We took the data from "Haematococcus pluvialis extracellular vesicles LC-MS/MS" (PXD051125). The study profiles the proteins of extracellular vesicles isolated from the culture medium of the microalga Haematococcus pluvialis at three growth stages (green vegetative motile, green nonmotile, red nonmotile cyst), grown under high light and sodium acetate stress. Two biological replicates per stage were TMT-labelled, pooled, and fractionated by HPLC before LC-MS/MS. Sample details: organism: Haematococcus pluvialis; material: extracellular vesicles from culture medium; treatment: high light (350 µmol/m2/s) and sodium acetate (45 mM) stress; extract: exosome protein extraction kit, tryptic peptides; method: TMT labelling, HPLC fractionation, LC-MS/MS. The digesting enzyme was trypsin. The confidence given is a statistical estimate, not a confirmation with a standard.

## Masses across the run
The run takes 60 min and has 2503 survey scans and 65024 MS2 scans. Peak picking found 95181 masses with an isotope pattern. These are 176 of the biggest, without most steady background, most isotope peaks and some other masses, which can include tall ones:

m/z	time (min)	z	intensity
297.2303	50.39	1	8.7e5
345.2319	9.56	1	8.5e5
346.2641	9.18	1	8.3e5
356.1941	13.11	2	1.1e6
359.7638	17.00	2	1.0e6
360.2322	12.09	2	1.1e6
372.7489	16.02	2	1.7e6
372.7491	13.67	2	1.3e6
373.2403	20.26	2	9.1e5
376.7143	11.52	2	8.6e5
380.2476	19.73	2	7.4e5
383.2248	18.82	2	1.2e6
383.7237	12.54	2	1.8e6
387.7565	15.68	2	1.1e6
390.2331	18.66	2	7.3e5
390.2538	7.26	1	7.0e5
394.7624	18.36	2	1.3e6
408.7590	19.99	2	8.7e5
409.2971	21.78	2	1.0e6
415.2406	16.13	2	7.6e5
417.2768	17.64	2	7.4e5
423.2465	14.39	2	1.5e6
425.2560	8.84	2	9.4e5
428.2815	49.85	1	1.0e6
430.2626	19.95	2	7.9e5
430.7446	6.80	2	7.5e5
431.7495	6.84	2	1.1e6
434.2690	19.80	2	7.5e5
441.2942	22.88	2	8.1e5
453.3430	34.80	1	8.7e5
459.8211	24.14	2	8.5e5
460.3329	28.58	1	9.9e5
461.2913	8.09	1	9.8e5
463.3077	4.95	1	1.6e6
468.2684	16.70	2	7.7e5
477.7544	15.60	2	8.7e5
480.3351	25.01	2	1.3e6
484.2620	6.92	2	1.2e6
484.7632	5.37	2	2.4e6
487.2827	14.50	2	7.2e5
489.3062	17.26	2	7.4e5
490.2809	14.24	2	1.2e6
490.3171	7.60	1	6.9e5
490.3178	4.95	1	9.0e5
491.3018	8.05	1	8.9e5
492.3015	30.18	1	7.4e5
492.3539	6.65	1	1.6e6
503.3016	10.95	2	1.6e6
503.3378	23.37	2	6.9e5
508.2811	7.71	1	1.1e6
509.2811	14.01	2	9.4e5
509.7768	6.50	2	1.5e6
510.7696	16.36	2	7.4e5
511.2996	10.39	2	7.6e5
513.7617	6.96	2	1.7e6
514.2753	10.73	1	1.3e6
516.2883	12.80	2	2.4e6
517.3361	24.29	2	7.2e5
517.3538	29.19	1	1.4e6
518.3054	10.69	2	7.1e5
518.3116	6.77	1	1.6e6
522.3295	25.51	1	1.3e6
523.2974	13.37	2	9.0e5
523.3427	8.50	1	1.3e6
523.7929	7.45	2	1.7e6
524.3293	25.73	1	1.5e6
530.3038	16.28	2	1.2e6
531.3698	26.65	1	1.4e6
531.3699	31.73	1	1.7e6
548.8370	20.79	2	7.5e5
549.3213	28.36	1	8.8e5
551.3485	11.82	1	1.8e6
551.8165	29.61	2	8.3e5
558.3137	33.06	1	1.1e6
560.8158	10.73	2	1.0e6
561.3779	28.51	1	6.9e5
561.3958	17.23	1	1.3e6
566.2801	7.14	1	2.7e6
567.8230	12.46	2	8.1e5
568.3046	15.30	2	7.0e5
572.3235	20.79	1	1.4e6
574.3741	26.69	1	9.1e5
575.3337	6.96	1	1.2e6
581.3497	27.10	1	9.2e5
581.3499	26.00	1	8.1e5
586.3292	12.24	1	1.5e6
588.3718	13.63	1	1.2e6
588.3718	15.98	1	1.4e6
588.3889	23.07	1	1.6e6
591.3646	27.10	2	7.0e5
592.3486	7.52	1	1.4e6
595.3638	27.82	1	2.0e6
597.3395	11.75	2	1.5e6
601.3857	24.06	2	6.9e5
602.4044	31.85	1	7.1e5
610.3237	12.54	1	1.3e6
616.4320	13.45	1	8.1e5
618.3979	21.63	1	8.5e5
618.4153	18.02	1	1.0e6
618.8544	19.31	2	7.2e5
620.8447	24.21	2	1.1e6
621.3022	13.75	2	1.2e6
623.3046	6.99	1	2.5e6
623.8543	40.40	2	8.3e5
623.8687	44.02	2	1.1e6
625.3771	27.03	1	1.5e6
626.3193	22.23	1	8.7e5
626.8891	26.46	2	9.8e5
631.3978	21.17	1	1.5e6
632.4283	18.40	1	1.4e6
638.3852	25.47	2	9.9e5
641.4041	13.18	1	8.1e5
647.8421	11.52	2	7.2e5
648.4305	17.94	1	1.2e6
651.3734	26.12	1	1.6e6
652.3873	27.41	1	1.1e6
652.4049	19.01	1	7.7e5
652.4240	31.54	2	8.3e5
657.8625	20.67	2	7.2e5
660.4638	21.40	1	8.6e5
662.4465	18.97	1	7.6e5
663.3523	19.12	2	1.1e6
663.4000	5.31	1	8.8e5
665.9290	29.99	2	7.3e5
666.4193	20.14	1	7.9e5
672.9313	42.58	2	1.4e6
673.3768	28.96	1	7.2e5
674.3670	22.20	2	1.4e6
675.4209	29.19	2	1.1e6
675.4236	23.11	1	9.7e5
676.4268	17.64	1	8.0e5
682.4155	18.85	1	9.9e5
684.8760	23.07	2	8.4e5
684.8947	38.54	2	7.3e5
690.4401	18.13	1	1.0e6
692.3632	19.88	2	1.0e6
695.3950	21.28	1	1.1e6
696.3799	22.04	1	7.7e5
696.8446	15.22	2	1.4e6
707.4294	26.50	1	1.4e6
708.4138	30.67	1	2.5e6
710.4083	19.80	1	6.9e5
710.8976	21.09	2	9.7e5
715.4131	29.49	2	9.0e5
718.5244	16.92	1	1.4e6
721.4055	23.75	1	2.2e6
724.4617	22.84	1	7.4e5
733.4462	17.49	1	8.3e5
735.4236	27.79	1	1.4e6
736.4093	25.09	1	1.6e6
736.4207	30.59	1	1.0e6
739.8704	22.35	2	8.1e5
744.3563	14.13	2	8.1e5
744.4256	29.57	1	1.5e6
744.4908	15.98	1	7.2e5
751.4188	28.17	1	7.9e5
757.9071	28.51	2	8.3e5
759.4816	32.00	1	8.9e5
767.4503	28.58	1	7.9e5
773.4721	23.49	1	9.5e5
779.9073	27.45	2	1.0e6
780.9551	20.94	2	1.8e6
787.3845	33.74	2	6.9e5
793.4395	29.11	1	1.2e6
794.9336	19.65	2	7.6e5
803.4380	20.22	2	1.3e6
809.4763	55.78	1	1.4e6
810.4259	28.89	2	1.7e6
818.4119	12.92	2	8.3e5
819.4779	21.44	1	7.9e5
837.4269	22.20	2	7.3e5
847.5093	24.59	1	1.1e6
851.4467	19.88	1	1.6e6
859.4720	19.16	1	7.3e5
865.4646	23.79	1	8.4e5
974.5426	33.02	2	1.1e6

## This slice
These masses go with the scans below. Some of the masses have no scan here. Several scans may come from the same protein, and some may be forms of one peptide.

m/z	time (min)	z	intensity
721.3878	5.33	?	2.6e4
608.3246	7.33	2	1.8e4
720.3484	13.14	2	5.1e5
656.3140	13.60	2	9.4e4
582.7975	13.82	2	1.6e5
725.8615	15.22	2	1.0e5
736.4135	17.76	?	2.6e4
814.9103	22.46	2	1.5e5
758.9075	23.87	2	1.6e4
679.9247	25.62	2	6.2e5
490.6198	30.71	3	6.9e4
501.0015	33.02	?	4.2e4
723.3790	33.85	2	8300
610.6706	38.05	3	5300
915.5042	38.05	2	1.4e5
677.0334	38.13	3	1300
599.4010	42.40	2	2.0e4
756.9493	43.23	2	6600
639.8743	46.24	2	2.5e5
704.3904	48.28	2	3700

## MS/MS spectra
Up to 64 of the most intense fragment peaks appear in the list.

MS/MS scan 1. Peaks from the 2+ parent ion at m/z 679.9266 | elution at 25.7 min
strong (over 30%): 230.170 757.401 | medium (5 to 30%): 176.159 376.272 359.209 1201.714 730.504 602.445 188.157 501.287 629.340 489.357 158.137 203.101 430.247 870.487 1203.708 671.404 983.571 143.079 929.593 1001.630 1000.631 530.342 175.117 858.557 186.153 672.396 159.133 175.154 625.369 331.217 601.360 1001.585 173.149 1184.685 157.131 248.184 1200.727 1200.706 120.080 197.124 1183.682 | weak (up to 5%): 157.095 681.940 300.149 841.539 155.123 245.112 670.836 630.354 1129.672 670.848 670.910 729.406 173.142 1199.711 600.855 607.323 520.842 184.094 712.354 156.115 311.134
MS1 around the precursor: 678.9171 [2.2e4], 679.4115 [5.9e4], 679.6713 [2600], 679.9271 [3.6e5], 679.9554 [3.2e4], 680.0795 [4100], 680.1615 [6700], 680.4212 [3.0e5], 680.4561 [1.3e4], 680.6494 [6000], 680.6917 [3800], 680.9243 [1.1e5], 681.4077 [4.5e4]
Putative peptide: (+229.16)-EAAQQIIK(+229.16)
Confidence in the match: 99%
Protein: phosphoglucomutase (alpha-D-glucose-1,6-bisphosphate-dependent) (HaLaN_08667, A0A699ZBQ4, Haematococcus lacustris)
Fragment matches:
230.170,intact tag
331.217,a1
359.209,b1
376.272,y1
430.247,b2
489.357,y2
501.287,b3
602.445,y3
629.340,b4
670.910,parent-18(2+)
671.404,parent-17(2+)
729.406,a5
730.504,y4
757.401,b5
841.539,y5-17
858.557,y5
870.487,b6
929.593,y6
983.571,b7
1000.631,y7
1001.630,y7 13C

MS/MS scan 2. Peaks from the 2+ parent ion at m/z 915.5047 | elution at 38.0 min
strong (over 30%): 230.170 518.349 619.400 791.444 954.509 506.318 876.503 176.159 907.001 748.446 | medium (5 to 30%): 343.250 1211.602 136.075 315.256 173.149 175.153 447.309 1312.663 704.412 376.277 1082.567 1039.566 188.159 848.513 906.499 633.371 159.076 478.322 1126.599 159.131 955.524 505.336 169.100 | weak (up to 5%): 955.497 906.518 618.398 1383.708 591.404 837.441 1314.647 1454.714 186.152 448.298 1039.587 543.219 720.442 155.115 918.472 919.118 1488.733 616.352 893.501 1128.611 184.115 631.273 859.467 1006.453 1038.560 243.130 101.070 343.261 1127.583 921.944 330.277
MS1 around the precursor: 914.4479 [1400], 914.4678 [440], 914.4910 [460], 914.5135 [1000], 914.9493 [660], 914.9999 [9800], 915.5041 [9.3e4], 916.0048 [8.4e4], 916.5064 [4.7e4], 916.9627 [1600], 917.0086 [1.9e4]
Putative peptide: (+229.16)-LYIEQYSADAAK(+229.16)
Confidence in the match: 99%
Protein: phosphoglucomutase (alpha-D-glucose-1,6-bisphosphate-dependent) (HaLaN_08667, A0A699ZBQ4, Haematococcus lacustris)
Fragment matches:
101.070,imm(Q)
136.075,imm(Y)
159.076,int SA
230.170,intact tag
315.256,a1
343.250,b1
376.277,y1
447.309,y2
478.322,a2
506.318,b2
518.349,y3
591.404,a3
616.352,y4-17
619.400,b3
633.371,y4
704.412,y5
748.446,b4
791.444,y6
848.513,a5
859.467,b5-17
876.503,b5
906.499,parent-18(2+)
907.001,parent-17(2+)
954.509,y7
1039.566,b6
1082.567,y8
1126.599,b7
1211.602,y9
1312.663,b9
1383.708,b10

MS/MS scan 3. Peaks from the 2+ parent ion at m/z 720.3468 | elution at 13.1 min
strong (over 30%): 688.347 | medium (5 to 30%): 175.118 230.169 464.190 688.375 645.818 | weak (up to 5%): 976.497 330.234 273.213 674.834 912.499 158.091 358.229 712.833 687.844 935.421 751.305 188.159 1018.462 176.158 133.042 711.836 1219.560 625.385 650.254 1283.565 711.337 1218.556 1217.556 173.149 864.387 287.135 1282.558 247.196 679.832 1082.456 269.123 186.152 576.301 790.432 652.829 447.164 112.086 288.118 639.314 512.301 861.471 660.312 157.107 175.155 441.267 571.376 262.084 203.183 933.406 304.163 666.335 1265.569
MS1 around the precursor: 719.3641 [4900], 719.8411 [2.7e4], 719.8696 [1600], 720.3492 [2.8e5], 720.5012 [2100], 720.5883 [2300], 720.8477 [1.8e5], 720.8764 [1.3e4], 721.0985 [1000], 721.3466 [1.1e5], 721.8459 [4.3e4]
Putative peptide: (+229.16)-QM(+15.99)AITADC(+57.02)ER
Confidence in the match: 99%
Protein: aspartate--tRNA ligase (HaLaN_06296, A0A699YV59, Haematococcus lacustris)
Fragment matches:
112.086,imm(R-17)
133.042,imm(C(cam))
157.107,y1-18
158.091,y1-17
175.118,y1
230.169,intact tag
287.135,y2-17
288.118,int TAD
304.163,y2
330.234,a1
358.229,b1
441.267,b2-64
447.164,y3-17
464.190,y3
512.301,b3-64
576.301,b3
625.385,b4-64
650.254,y5
688.347,parent-64(2+)
711.337,parent-18(2+)
711.836,parent-17(2+)
751.305,y6
790.432,b5
861.471,b6
864.387,y7
912.499,b7-64
935.421,y8
976.497,b7
1018.462,y9-64
1082.456,y9
1265.569,b9

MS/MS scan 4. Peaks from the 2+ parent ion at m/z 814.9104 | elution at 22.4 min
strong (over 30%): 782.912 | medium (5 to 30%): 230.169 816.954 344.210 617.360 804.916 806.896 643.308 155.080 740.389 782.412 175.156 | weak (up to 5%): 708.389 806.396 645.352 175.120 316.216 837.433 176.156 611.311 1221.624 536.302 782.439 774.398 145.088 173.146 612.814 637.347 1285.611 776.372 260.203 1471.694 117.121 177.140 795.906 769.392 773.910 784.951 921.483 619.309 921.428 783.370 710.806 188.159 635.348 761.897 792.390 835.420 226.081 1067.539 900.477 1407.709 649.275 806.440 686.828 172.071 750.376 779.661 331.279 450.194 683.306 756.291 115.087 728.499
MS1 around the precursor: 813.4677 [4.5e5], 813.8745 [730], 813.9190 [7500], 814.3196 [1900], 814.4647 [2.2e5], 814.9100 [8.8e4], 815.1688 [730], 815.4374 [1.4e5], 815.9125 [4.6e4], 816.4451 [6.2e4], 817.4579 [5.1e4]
Putative peptide: (+229.16)-NPGFM(+15.99)EATC(+57.02)K(+229.16)
Confidence in the match: 99%
Protein: procollagen-proline 4-dioxygenase (HaLaN_27428, A0A6A0A8J6, Haematococcus lacustris)
Fragment matches:
230.169,intact tag
316.216,a1
344.210,b1
536.302,y2
611.311,y9-64(2+)
617.360,a4
637.347,y3
643.308,y9(2+)
645.352,b4
708.389,y4
782.912,parent-64(2+)
792.390,b5
806.396,parent-17(2+)
806.896,parent-17(2+) 13C
837.433,y5
921.428,b6
1067.539,y7-64
1285.611,y9

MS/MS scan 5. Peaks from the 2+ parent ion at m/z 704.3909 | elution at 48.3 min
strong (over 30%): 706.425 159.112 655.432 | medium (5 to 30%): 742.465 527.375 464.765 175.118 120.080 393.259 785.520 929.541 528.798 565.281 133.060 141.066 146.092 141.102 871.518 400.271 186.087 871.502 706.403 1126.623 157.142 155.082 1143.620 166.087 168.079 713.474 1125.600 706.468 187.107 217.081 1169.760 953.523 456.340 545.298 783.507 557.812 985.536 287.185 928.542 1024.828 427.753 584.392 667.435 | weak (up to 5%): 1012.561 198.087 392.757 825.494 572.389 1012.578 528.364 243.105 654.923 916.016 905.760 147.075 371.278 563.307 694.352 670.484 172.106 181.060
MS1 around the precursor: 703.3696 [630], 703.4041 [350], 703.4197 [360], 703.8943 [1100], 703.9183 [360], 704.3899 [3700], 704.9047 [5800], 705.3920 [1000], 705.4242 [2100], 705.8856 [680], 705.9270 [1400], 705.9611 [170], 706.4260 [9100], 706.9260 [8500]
Putative peptide: (+229.16)-LIAGASEGGASVF
Confidence in the match: 99%
Protein: aspartate--tRNA ligase (HaLaN_06296, A0A699YV59, Haematococcus lacustris)
Fragment matches:
120.080,imm(F)
166.087,y1
186.087,int GGA
456.340,b2
527.375,b3
584.392,b4
655.432,b5
742.465,b6
871.502,b7
928.542,b8
985.536,b9
1125.600,b11-18
1143.620,b11

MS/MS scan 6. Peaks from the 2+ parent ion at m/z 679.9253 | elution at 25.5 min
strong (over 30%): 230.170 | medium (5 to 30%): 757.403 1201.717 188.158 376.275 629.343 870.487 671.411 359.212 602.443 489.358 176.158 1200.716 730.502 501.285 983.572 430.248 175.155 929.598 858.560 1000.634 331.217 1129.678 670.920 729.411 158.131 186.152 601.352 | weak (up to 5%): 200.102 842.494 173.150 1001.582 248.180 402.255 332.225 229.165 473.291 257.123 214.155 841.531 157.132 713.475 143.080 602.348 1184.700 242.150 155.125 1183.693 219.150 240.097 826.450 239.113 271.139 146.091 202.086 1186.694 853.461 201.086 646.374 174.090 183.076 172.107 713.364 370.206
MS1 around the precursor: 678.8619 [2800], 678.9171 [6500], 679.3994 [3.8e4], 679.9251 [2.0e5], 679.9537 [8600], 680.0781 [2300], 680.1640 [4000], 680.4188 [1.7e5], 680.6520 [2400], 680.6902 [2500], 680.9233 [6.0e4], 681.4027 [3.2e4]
Same precursor as scan 1 and at about the same time. Recurring here: that scan's b7, y1, y2, y3, y4, y5, y6 and y7.
Putative peptide: (+229.16)-EAAQQIIK(+229.16)
Confidence in the match: 99%
Protein: phosphoglucomutase (alpha-D-glucose-1,6-bisphosphate-dependent) (HaLaN_08667, A0A699ZBQ4, Haematococcus lacustris)
Fragment matches:
143.080,int AA
172.107,int AQ-28
200.102,int AQ
214.155,int QI-28
230.170,intact tag
242.150,int QI
257.123,int QQ
271.139,int AAQ
331.217,a1
359.212,b1
370.206,int QQI
376.275,y1
402.255,a2
430.248,b2
473.291,a3
489.358,y2
501.285,b3
601.352,a4
602.443,y3
629.343,b4
670.920,parent-18(2+)
671.411,parent-17(2+)
713.475,y4-17
729.411,a5
730.502,y4
757.403,b5
841.531,y5-17
842.494,a6
853.461,b6-17
858.560,y5
870.487,b6
929.598,y6
983.572,b7
1000.634,y7

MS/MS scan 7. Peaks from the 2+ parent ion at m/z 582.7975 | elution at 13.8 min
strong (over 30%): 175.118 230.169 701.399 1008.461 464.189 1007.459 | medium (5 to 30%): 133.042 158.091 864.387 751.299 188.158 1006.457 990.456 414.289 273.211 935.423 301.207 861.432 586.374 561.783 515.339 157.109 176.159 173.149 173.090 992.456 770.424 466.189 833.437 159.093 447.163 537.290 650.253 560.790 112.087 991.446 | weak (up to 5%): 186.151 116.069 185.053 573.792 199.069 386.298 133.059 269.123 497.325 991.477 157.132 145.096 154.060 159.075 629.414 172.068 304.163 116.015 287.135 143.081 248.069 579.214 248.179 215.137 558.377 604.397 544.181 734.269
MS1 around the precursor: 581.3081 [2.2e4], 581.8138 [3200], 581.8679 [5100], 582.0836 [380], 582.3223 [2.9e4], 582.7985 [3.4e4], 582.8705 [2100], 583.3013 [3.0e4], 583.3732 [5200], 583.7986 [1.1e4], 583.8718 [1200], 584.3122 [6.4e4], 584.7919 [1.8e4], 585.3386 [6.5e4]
Compared with scan 3, this peptide measures about 275.10 Da lighter. The peaks in common include scan 3's y1, y2, y3, y5, y6 and y7. Moved by the same mass: scan 3's b3 to 301.207 (b1 here), b5 to 515.339 (b3 here), b6 to 586.374 (b4 here), b7 to 701.399 (b5 here).
Putative peptide: (+229.16)-AITADC(+57.02)ER
Confidence in the match: 99%
Protein: aspartate--tRNA ligase (HaLaN_06296, A0A699YV59, Haematococcus lacustris)
Fragment matches:
112.087,imm(R-17)
133.042,imm(C(cam))
145.096,int TA-28
157.109,y1-18
158.091,y1-17
159.093,y1-17 13C
173.090,int TA
175.118,y1
215.137,int IT
230.169,intact tag
273.211,a1
287.135,y2-17
301.207,b1
304.163,y2
386.298,a2
414.289,b2
447.163,y3-17
464.189,y3
497.325,b3-18
515.339,b3
558.377,a4
573.792,parent-18(2+)
579.214,y4
586.374,b4
650.253,y5
701.399,b5
734.269,y6-17
751.299,y6
833.437,a6
861.432,b6
864.387,y7

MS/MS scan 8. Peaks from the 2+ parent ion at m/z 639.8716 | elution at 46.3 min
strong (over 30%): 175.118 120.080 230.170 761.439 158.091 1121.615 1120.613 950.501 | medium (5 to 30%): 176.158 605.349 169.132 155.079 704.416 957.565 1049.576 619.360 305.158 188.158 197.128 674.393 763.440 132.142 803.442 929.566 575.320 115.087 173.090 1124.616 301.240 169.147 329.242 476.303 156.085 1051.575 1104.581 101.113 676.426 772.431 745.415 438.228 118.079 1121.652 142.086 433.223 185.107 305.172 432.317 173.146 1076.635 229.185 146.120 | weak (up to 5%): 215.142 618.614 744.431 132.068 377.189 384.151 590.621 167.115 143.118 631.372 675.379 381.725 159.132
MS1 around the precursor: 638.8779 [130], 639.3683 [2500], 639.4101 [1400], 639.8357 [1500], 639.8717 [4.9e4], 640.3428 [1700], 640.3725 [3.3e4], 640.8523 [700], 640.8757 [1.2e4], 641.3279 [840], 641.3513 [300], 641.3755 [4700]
Putative peptide: (+229.16)-VFEVGPVFR
Confidence in the match: 99%
Protein: aspartate--tRNA ligase (HaLaN_06296, A0A699YV59, Haematococcus lacustris)
Fragment matches:
120.080,imm(F)
155.079,int GP
158.091,y1-17
169.132,int PV-28
175.118,y1
197.128,int PV
230.170,intact tag
301.240,a1
305.158,y2-17
329.242,b1
476.303,b2
575.320,y5
605.349,b3
631.372,parent-17(2+)
674.393,y6
676.426,a4
704.416,b4
761.439,b5
803.442,y7
929.566,a7
950.501,y8
957.565,b7

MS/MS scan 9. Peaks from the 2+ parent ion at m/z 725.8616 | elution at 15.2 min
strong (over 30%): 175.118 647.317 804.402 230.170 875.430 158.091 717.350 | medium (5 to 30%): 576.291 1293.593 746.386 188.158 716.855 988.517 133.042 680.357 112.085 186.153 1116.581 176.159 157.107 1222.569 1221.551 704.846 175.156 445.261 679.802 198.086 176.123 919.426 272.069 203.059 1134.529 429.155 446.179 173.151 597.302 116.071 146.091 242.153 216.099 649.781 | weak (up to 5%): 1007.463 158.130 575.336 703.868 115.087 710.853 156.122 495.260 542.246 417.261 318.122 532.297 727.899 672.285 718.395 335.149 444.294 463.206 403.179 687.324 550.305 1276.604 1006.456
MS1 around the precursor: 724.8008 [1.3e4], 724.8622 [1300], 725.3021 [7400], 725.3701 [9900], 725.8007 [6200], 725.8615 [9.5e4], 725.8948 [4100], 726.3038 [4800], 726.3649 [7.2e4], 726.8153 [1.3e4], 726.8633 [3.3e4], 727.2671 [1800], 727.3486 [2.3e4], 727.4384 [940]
Putative peptide: (+229.16)-SQSDVELQC(+57.02)R
Confidence in the match: 99%
Protein: aspartate--tRNA ligase (HaLaN_06296, A0A699YV59, Haematococcus lacustris)
Fragment matches:
133.042,imm(C(cam))
157.107,y1-18
158.091,y1-17
175.118,y1
176.123,y1 13C
198.086,int QS-18
216.099,int QS
230.170,intact tag
318.122,y2-17
335.149,y2
417.261,a2
445.261,b2
446.179,y3-17
463.206,y3
532.297,b3
576.291,y4
647.317,b4
687.324,y5-18
716.855,parent-18(2+)
717.350,parent-17(2+)
718.395,a5
746.386,b5
804.402,y6
875.430,b6
919.426,y7
988.517,b7
1006.456,y8
1116.581,b8
1134.529,y9
1276.604,b9

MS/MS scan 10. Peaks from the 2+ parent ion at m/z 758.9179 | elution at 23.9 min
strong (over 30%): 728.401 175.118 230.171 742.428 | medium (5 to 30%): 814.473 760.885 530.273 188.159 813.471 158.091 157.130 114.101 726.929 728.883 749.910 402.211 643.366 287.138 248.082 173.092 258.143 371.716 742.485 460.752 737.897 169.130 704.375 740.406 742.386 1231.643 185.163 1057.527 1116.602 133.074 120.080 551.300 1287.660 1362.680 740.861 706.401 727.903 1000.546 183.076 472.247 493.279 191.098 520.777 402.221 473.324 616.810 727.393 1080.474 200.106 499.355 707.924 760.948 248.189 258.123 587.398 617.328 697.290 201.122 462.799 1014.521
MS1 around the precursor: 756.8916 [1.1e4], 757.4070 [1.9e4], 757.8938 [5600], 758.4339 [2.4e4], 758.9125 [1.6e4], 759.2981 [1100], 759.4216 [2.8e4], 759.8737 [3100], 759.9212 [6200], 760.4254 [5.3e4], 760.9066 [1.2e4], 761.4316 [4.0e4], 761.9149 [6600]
Putative peptide: (+229.16)-GDAGLVASQAVSGR
Confidence in the match: 99%
Protein: aspartate--tRNA ligase (HaLaN_06296, A0A699YV59, Haematococcus lacustris)
Fragment matches:
158.091,y1-17
175.118,y1
230.171,intact tag
258.143,int VAS
287.138,int ASQ
402.221,b2
472.247,y5-17
530.273,b4
617.328,y6
643.366,b5
704.375,y7
742.428,b6
749.910,parent-18(2+)
813.471,b7

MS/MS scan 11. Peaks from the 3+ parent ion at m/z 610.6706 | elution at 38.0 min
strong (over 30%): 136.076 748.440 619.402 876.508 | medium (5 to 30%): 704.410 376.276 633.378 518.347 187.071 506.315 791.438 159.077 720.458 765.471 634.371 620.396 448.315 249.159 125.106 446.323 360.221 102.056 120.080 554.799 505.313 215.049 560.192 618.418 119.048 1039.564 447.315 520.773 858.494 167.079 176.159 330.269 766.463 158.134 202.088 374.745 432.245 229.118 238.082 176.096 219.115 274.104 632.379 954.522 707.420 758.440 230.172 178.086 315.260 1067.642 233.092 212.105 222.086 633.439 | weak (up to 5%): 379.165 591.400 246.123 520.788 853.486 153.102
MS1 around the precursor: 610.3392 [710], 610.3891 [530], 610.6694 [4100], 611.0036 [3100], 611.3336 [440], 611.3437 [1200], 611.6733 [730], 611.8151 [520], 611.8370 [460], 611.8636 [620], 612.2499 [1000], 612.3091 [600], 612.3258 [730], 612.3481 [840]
The same neutral mass as scan 2, at another charge and at about the same time. The peaks in common include scan 2's b6, y1, y2, y3, y4, y5, y6 and y7.
Putative peptide: (+229.16)-LYIEQYSADAAK(+229.16)
Confidence in the match: 99%
Protein: phosphoglucomutase (alpha-D-glucose-1,6-bisphosphate-dependent) (HaLaN_08667, A0A699ZBQ4, Haematococcus lacustris)
Fragment matches:
102.056,imm(E)
136.076,imm(Y)
159.077,int SA
187.071,int AD
230.172,intact tag
274.104,int SAD
315.260,a1
376.276,y1
447.315,y2
506.315,b2
518.347,y3
591.400,a3
619.402,b3
633.378,y4
704.410,y5
748.440,b4
791.438,y6
858.494,b5-18
876.508,b5
954.522,y7
1039.564,b6

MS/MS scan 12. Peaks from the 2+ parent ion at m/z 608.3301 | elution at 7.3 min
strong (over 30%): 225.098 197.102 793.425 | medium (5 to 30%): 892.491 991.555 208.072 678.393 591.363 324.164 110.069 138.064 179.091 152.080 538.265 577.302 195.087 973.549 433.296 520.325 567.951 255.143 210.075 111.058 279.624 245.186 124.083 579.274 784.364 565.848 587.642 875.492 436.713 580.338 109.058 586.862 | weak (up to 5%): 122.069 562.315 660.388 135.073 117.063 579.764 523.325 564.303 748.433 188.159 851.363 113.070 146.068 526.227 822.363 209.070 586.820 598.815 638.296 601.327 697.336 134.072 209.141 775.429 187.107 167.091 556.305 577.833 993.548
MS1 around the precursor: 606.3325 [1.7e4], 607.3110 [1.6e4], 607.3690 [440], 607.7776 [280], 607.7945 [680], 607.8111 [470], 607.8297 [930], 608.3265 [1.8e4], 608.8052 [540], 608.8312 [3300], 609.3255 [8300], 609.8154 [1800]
Putative peptide: SHVVDSASGK(+229.16)
Confidence in the match: 99%
Protein: procollagen-proline 4-dioxygenase (HaLaN_27428, A0A6A0A8J6, Haematococcus lacustris)
Fragment matches:
110.069,imm(H)
197.102,a2
225.098,b2
324.164,b3
433.296,y2
520.325,y3
538.265,b5
556.305,y9-17(2+)
591.363,y4
660.388,y5-18
678.393,y5
793.425,y6
822.363,b9-18
892.491,y7
973.549,y8-18
991.555,y8

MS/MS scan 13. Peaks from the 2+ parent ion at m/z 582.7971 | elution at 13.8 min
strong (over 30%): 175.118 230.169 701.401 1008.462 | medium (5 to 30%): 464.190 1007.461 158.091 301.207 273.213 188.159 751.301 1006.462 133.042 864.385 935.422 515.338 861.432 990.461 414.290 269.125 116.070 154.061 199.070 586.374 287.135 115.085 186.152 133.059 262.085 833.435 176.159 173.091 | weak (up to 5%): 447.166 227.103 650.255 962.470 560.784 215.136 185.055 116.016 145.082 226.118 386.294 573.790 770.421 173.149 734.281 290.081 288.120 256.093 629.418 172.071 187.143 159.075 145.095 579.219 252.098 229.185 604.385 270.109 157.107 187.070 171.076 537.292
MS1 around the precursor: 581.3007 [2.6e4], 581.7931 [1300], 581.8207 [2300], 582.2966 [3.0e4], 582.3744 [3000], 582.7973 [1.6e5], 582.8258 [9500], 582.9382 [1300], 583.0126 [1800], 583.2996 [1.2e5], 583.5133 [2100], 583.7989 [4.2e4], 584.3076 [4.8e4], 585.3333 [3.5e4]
Same precursor as scan 7 and at about the same time. The peaks in common include scan 7's b5, b6, y1, y3, y4, y5, y6 and y7.
Putative peptide: (+229.16)-AITADC(+57.02)ER
Confidence in the match: 99%
Protein: aspartate--tRNA ligase (HaLaN_06296, A0A699YV59, Haematococcus lacustris)
Fragment matches:
133.042,imm(C(cam))
145.095,int TA-28
157.107,y1-18
158.091,y1-17
159.075,int AD-28
173.091,int TA
175.118,y1
187.070,int AD
187.143,int IT-28
215.136,int IT
230.169,intact tag
262.085,int C(+57.02)E-28
270.109,int TAD-18
273.213,a1
287.135,y2-17
288.120,int TAD
290.081,int C(+57.02)E
301.207,b1
386.294,a2
414.290,b2
447.166,y3-17
464.190,y3
515.338,b3
573.790,parent-18(2+)
579.219,y4
586.374,b4
650.255,y5
701.401,b5
734.281,y6-17
751.301,y6
833.435,a6
861.432,b6
864.385,y7

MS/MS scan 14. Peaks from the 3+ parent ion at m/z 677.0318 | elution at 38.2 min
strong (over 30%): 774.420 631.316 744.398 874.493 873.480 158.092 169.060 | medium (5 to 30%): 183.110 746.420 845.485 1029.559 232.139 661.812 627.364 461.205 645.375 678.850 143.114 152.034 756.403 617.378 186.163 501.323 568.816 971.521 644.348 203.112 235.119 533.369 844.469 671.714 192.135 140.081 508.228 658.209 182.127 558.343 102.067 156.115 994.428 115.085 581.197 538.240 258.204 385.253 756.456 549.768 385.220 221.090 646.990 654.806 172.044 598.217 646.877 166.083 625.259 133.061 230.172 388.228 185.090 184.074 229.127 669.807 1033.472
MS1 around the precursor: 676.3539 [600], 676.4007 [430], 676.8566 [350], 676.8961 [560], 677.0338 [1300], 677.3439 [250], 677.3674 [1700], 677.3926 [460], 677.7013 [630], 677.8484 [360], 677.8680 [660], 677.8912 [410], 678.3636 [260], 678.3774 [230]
Putative peptide: (+229.16)-SALGSEVQGQVLGLGGDGR
Confidence in the match: 99%
Protein: phosphoglucomutase (alpha-D-glucose-1,6-bisphosphate-dependent) (HaLaN_08667, A0A699ZBQ4, Haematococcus lacustris)
Fragment matches:
158.092,y1-17
232.139,y2
461.205,y5
501.323,b3
558.343,b4
617.378,a5
627.364,b5-18
631.316,y7
645.375,b5
744.398,y8
746.420,a6
756.403,b6-18
774.420,b6
845.485,a7
873.480,b7
971.521,y10

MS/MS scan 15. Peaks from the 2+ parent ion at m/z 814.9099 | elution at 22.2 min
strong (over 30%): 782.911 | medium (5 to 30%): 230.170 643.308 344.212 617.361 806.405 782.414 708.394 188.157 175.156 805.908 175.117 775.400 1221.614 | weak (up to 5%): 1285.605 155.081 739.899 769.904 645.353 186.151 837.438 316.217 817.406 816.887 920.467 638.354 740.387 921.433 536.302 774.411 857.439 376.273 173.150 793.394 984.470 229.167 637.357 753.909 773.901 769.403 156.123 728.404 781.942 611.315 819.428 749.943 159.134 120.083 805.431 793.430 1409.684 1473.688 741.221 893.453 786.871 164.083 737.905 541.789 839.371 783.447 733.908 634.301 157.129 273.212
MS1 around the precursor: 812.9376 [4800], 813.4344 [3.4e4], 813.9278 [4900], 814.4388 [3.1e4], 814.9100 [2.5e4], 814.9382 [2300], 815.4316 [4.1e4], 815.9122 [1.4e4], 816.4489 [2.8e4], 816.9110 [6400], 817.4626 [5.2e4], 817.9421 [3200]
Same precursor as scan 4 and at about the same time. Shared peaks include that scan's b4, b6, y2, y3, y4, y5, y9 and y9(2+).
Putative peptide: (+229.16)-NPGFM(+15.99)EATC(+57.02)K(+229.16)
Confidence in the match: 99%
Protein: procollagen-proline 4-dioxygenase (HaLaN_27428, A0A6A0A8J6, Haematococcus lacustris)
Fragment matches:
120.083,imm(F)
230.170,intact tag
316.217,a1
344.212,b1
376.273,y1
536.302,y2
617.361,a4
634.301,y9-18(2+)
637.357,y3
643.308,y9(2+)
645.353,b4
708.394,y4
782.911,parent-64(2+)
805.908,parent-18(2+)
806.405,parent-17(2+)
819.428,y5-18
837.438,y5
857.439,b6-64
920.467,y6-64
921.433,b6
984.470,y6
1221.614,y9-64
1285.605,y9

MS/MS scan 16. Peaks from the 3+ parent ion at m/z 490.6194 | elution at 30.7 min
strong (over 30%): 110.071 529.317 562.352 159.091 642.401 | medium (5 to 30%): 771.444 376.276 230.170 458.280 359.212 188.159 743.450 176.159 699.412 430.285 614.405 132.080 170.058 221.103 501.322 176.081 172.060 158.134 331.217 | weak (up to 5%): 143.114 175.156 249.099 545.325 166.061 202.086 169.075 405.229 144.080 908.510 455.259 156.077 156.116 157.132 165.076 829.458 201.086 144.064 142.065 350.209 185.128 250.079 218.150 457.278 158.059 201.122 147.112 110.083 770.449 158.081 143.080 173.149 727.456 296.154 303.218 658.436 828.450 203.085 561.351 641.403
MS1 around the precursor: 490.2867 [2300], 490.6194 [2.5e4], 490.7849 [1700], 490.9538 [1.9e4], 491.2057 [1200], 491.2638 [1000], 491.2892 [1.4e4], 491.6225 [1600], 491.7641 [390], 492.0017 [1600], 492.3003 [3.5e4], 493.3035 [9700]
Putative peptide: (+229.16)-EVALEHWK(+229.16)
Confidence in the match: 99%
Protein: phosphoglucomutase (alpha-D-glucose-1,6-bisphosphate-dependent) (HaLaN_08667, A0A699ZBQ4, Haematococcus lacustris)
Fragment matches:
110.071,imm(H)
157.132,int AL-28
159.091,imm(W)
185.128,int AL
230.170,intact tag
331.217,a1
350.209,y3(2+)
359.212,b1
376.276,y1
430.285,a2
458.280,b2
501.322,a3
529.317,b3
545.325,y2-17
562.352,y2
614.405,a4
642.401,b4
699.412,y3
743.450,a5
771.444,b5
828.450,y4
908.510,b6

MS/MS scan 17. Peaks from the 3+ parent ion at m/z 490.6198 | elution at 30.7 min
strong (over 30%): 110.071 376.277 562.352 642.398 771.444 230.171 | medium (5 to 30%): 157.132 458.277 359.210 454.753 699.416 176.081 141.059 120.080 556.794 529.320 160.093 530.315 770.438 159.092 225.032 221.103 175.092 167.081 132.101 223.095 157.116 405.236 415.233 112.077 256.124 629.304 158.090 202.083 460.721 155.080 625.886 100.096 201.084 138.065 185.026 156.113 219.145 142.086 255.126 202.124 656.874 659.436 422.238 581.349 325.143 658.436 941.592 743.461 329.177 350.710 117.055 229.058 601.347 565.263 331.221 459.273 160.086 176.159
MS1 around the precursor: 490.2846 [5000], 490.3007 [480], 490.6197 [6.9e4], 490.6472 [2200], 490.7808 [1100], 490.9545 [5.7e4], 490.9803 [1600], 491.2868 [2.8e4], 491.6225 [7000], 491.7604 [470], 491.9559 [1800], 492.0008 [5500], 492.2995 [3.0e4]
The same precursor as scan 16 and at about the same time. Recurring here: scan 16's b1, b2, b3, b4, b5, y1, y2 and y3.
Putative peptide: (+229.16)-EVALEHWK(+229.16)
Confidence in the match: 99%
Protein: phosphoglucomutase (alpha-D-glucose-1,6-bisphosphate-dependent) (HaLaN_08667, A0A699ZBQ4, Haematococcus lacustris)
Fragment matches:
110.071,imm(H)
159.092,imm(W)
230.171,intact tag
331.221,a1
359.210,b1
376.277,y1
454.753,b6(2+)
458.277,b2
529.320,b3
562.352,y2
642.398,b4
699.416,y3
771.444,b5

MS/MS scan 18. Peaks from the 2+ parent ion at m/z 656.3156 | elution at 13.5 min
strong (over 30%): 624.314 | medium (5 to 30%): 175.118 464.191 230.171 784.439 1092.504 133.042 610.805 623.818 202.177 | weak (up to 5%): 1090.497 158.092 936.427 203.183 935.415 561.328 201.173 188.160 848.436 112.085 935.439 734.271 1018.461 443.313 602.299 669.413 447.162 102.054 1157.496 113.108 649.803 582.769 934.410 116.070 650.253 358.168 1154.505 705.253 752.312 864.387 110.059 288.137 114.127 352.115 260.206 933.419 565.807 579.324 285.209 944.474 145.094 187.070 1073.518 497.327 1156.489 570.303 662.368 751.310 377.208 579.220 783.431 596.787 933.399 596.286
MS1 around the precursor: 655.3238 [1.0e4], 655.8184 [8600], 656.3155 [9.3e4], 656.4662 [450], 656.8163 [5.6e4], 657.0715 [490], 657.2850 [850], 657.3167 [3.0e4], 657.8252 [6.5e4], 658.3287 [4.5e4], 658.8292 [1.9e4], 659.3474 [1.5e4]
Against scan 3, the neutral mass is about 128.06 Da lighter. The peaks in common include that scan's y1, y3, y5, y6, y7 and y8. Shifted by that mass: that scan's b5 to 662.368 (b4 here), b7 to 848.436 (b6 here).
Putative peptide: (+229.16)-M(+15.99)AITADC(+57.02)ER
Confidence in the match: 99%
Protein: aspartate--tRNA ligase (HaLaN_06296, A0A699YV59, Haematococcus lacustris)
Fragment matches:
102.054,imm(E)
112.085,imm(R-17)
133.042,imm(C(cam))
158.092,y1-17
175.118,y1
230.171,intact tag
377.208,b1
447.162,y3-17
464.191,y3
497.327,b3-64
561.328,b3
579.220,y4
624.314,parent-64(2+)
650.253,y5
662.368,b4
669.413,b5-64
734.271,y6-17
751.310,y6
784.439,b6-64
848.436,b6
864.387,y7
935.415,y8
944.474,b7-64

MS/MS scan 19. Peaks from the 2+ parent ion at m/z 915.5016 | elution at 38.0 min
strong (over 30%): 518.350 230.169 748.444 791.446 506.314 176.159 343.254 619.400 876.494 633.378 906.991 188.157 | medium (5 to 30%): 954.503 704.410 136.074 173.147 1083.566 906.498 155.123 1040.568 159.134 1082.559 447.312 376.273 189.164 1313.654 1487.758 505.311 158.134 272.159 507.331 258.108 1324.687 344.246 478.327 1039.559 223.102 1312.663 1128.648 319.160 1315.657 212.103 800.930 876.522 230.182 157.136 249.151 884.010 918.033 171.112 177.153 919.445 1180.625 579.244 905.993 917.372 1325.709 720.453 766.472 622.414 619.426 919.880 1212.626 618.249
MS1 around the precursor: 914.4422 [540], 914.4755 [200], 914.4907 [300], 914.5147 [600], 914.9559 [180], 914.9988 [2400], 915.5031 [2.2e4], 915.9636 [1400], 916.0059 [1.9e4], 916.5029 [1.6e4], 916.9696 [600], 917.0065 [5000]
Same neutral mass as scan 11, in a different charge state and at about the same time. Recurring here: that scan's b6, y1, y2, y3, y4, y5, y6 and y7.
Putative peptide: (+229.16)-LYIEQYSADAAK(+229.16)
Confidence in the match: 99%
Protein: phosphoglucomutase (alpha-D-glucose-1,6-bisphosphate-dependent) (HaLaN_08667, A0A699ZBQ4, Haematococcus lacustris)
Fragment matches:
136.074,imm(Y)
230.169,intact tag
258.108,int EQ
343.254,b1
376.273,y1
447.312,y2
478.327,a2
506.314,b2
518.350,y3
619.400,b3
633.378,y4
704.410,y5
748.444,b4
791.446,y6
876.494,b5
906.498,parent-18(2+)
906.991,parent-17(2+)
954.503,y7
1039.559,b6
1082.559,y8
1083.566,y8 13C
1180.625,b8-17
1312.663,b9
1324.687,y10
1487.758,y11

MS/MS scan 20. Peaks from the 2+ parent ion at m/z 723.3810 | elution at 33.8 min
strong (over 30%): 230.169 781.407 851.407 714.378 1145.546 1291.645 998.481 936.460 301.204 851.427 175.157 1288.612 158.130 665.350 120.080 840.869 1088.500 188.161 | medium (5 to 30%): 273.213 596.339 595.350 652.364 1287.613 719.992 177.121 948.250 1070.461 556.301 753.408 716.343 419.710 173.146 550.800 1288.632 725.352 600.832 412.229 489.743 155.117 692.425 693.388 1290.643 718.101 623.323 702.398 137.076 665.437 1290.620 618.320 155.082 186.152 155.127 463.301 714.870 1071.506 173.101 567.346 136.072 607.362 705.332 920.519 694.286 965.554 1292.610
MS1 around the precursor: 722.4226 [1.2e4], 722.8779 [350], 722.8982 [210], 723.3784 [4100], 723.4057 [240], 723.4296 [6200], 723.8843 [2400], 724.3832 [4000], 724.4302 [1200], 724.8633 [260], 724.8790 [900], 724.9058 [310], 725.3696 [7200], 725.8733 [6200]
Putative peptide: (+229.16)-AFFGEC(+57.02)EK(+229.16)
Confidence in the match: 99%
Protein: procollagen-proline 4-dioxygenase (HaLaN_27428, A0A6A0A8J6, Haematococcus lacustris)
Fragment matches:
120.080,imm(F)
230.169,intact tag
273.213,a1
301.204,b1
567.346,a3
595.350,b3
652.364,b4
665.350,y3
714.378,parent-18(2+)
714.870,parent-17(2+)
753.408,a5
781.407,b5
851.407,y5
998.481,y6
1070.461,b7
1145.546,y7

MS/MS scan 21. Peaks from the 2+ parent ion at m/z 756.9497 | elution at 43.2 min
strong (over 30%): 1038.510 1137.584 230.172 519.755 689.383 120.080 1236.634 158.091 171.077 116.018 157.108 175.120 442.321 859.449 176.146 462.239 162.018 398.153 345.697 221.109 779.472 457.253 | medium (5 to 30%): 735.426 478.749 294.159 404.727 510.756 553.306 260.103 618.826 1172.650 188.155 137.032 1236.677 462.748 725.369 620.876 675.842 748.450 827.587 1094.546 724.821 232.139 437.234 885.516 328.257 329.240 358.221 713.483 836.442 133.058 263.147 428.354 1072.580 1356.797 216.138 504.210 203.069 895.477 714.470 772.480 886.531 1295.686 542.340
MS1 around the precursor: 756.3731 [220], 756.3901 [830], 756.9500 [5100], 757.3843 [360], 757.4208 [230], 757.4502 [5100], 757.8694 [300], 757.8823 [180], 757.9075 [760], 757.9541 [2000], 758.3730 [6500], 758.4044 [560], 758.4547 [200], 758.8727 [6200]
Putative peptide: (+229.16)-VLGTLITEGPAGR
Confidence in the match: 90%
Protein: Glyco_hydro_85 domain-containing protein (HaLaN_19771, A0A6A0A0N4, Haematococcus lacustris)
Fragment matches:
157.108,y1-18
158.091,y1-17
175.120,y1
230.172,intact tag
232.139,y2
329.240,b1
442.321,b2
457.253,y5
713.483,b5
748.450,parent-17(2+)

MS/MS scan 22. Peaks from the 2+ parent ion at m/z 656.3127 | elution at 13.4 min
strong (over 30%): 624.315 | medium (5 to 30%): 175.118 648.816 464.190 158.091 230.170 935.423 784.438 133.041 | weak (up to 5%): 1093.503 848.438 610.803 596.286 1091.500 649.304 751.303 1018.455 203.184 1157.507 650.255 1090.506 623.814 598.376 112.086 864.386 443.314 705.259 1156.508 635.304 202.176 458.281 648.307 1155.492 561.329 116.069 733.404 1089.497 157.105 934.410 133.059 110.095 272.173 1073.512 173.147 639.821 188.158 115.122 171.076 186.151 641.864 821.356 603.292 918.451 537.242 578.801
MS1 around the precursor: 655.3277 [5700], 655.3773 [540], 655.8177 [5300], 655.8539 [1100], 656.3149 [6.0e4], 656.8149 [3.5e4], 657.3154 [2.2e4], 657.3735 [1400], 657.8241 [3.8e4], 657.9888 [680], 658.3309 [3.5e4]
Same precursor as scan 18 and at about the same time. Shared peaks include scan 18's b3, b6, y1, y3, y5, y6, y7 and y8.
Putative peptide: (+229.16)-M(+15.99)AITADC(+57.02)ER
Confidence in the match: 99%
Protein: aspartate--tRNA ligase (HaLaN_06296, A0A699YV59, Haematococcus lacustris)
Fragment matches:
112.086,imm(R-17)
133.041,imm(C(cam))
158.091,y1-17
175.118,y1
230.170,intact tag
464.190,y3
561.329,b3
598.376,b4-64
624.315,parent-64(2+)
650.255,y5
733.404,b5
751.303,y6
784.438,b6-64
848.438,b6
864.386,y7
935.423,y8
1073.512,b8-64

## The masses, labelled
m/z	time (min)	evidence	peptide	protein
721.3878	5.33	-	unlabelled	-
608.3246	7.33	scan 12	SHVVDSASGK(+229.16)	procollagen-proline 4-dioxygenase (A0A6A0A8J6)
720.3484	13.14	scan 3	(+229.16)-QM(+15.99)AITADC(+57.02)ER	aspartate--tRNA ligase (A0A699YV59)
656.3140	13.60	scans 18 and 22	(+229.16)-M(+15.99)AITADC(+57.02)ER	aspartate--tRNA ligase (A0A699YV59)
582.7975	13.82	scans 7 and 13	(+229.16)-AITADC(+57.02)ER	aspartate--tRNA ligase (A0A699YV59)
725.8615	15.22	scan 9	(+229.16)-SQSDVELQC(+57.02)R	aspartate--tRNA ligase (A0A699YV59)
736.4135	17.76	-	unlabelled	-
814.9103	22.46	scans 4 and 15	(+229.16)-NPGFM(+15.99)EATC(+57.02)K(+229.16)	procollagen-proline 4-dioxygenase (A0A6A0A8J6)
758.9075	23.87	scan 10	(+229.16)-GDAGLVASQAVSGR	aspartate--tRNA ligase (A0A699YV59)
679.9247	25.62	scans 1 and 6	(+229.16)-EAAQQIIK(+229.16)	phosphoglucomutase (alpha-D-glucose-1,6-bisphosphate-dependent) (A0A699ZBQ4)
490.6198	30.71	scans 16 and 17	(+229.16)-EVALEHWK(+229.16)	phosphoglucomutase (alpha-D-glucose-1,6-bisphosphate-dependent) (A0A699ZBQ4)
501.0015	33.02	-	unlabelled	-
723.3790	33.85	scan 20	(+229.16)-AFFGEC(+57.02)EK(+229.16)	procollagen-proline 4-dioxygenase (A0A6A0A8J6)
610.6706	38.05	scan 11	(+229.16)-LYIEQYSADAAK(+229.16)	phosphoglucomutase (alpha-D-glucose-1,6-bisphosphate-dependent) (A0A699ZBQ4)
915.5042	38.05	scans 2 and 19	(+229.16)-LYIEQYSADAAK(+229.16)	phosphoglucomutase (alpha-D-glucose-1,6-bisphosphate-dependent) (A0A699ZBQ4)
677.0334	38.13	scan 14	(+229.16)-SALGSEVQGQVLGLGGDGR	phosphoglucomutase (alpha-D-glucose-1,6-bisphosphate-dependent) (A0A699ZBQ4)
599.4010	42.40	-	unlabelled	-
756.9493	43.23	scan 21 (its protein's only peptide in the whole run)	(+229.16)-VLGTLITEGPAGR	Glyco_hydro_85 domain-containing protein (A0A6A0A0N4) (rests on one peptide)
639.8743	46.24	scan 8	(+229.16)-VFEVGPVFR	aspartate--tRNA ligase (A0A699YV59)
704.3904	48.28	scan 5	(+229.16)-LIAGASEGGASVF	aspartate--tRNA ligase (A0A699YV59)

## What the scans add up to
- Scans 1, 2, 6, 11, 14, 16, 17 and 19: 4 peptides of phosphoglucomutase (alpha-D-glucose-1,6-bisphosphate-dependent) (HaLaN_08667, A0A699ZBQ4, Haematococcus lacustris). These scans cover residues 8-26, 31-38, 387-394 and 487-498 of its 533 residues.
- Scans 3, 5, 7, 8, 9, 10, 13, 18 and 22: 7 peptides of aspartate--tRNA ligase (HaLaN_06296, A0A699YV59, Haematococcus lacustris). These scans cover residues 38-51, 140-149, 236-248 and 268-286 of its 373 residues.
- Scans 4, 12, 15 and 20: 3 peptides of procollagen-proline 4-dioxygenase (HaLaN_27428, A0A6A0A8J6, Haematococcus lacustris). These scans cover residues 110-119 and 308-325 of its 343 residues.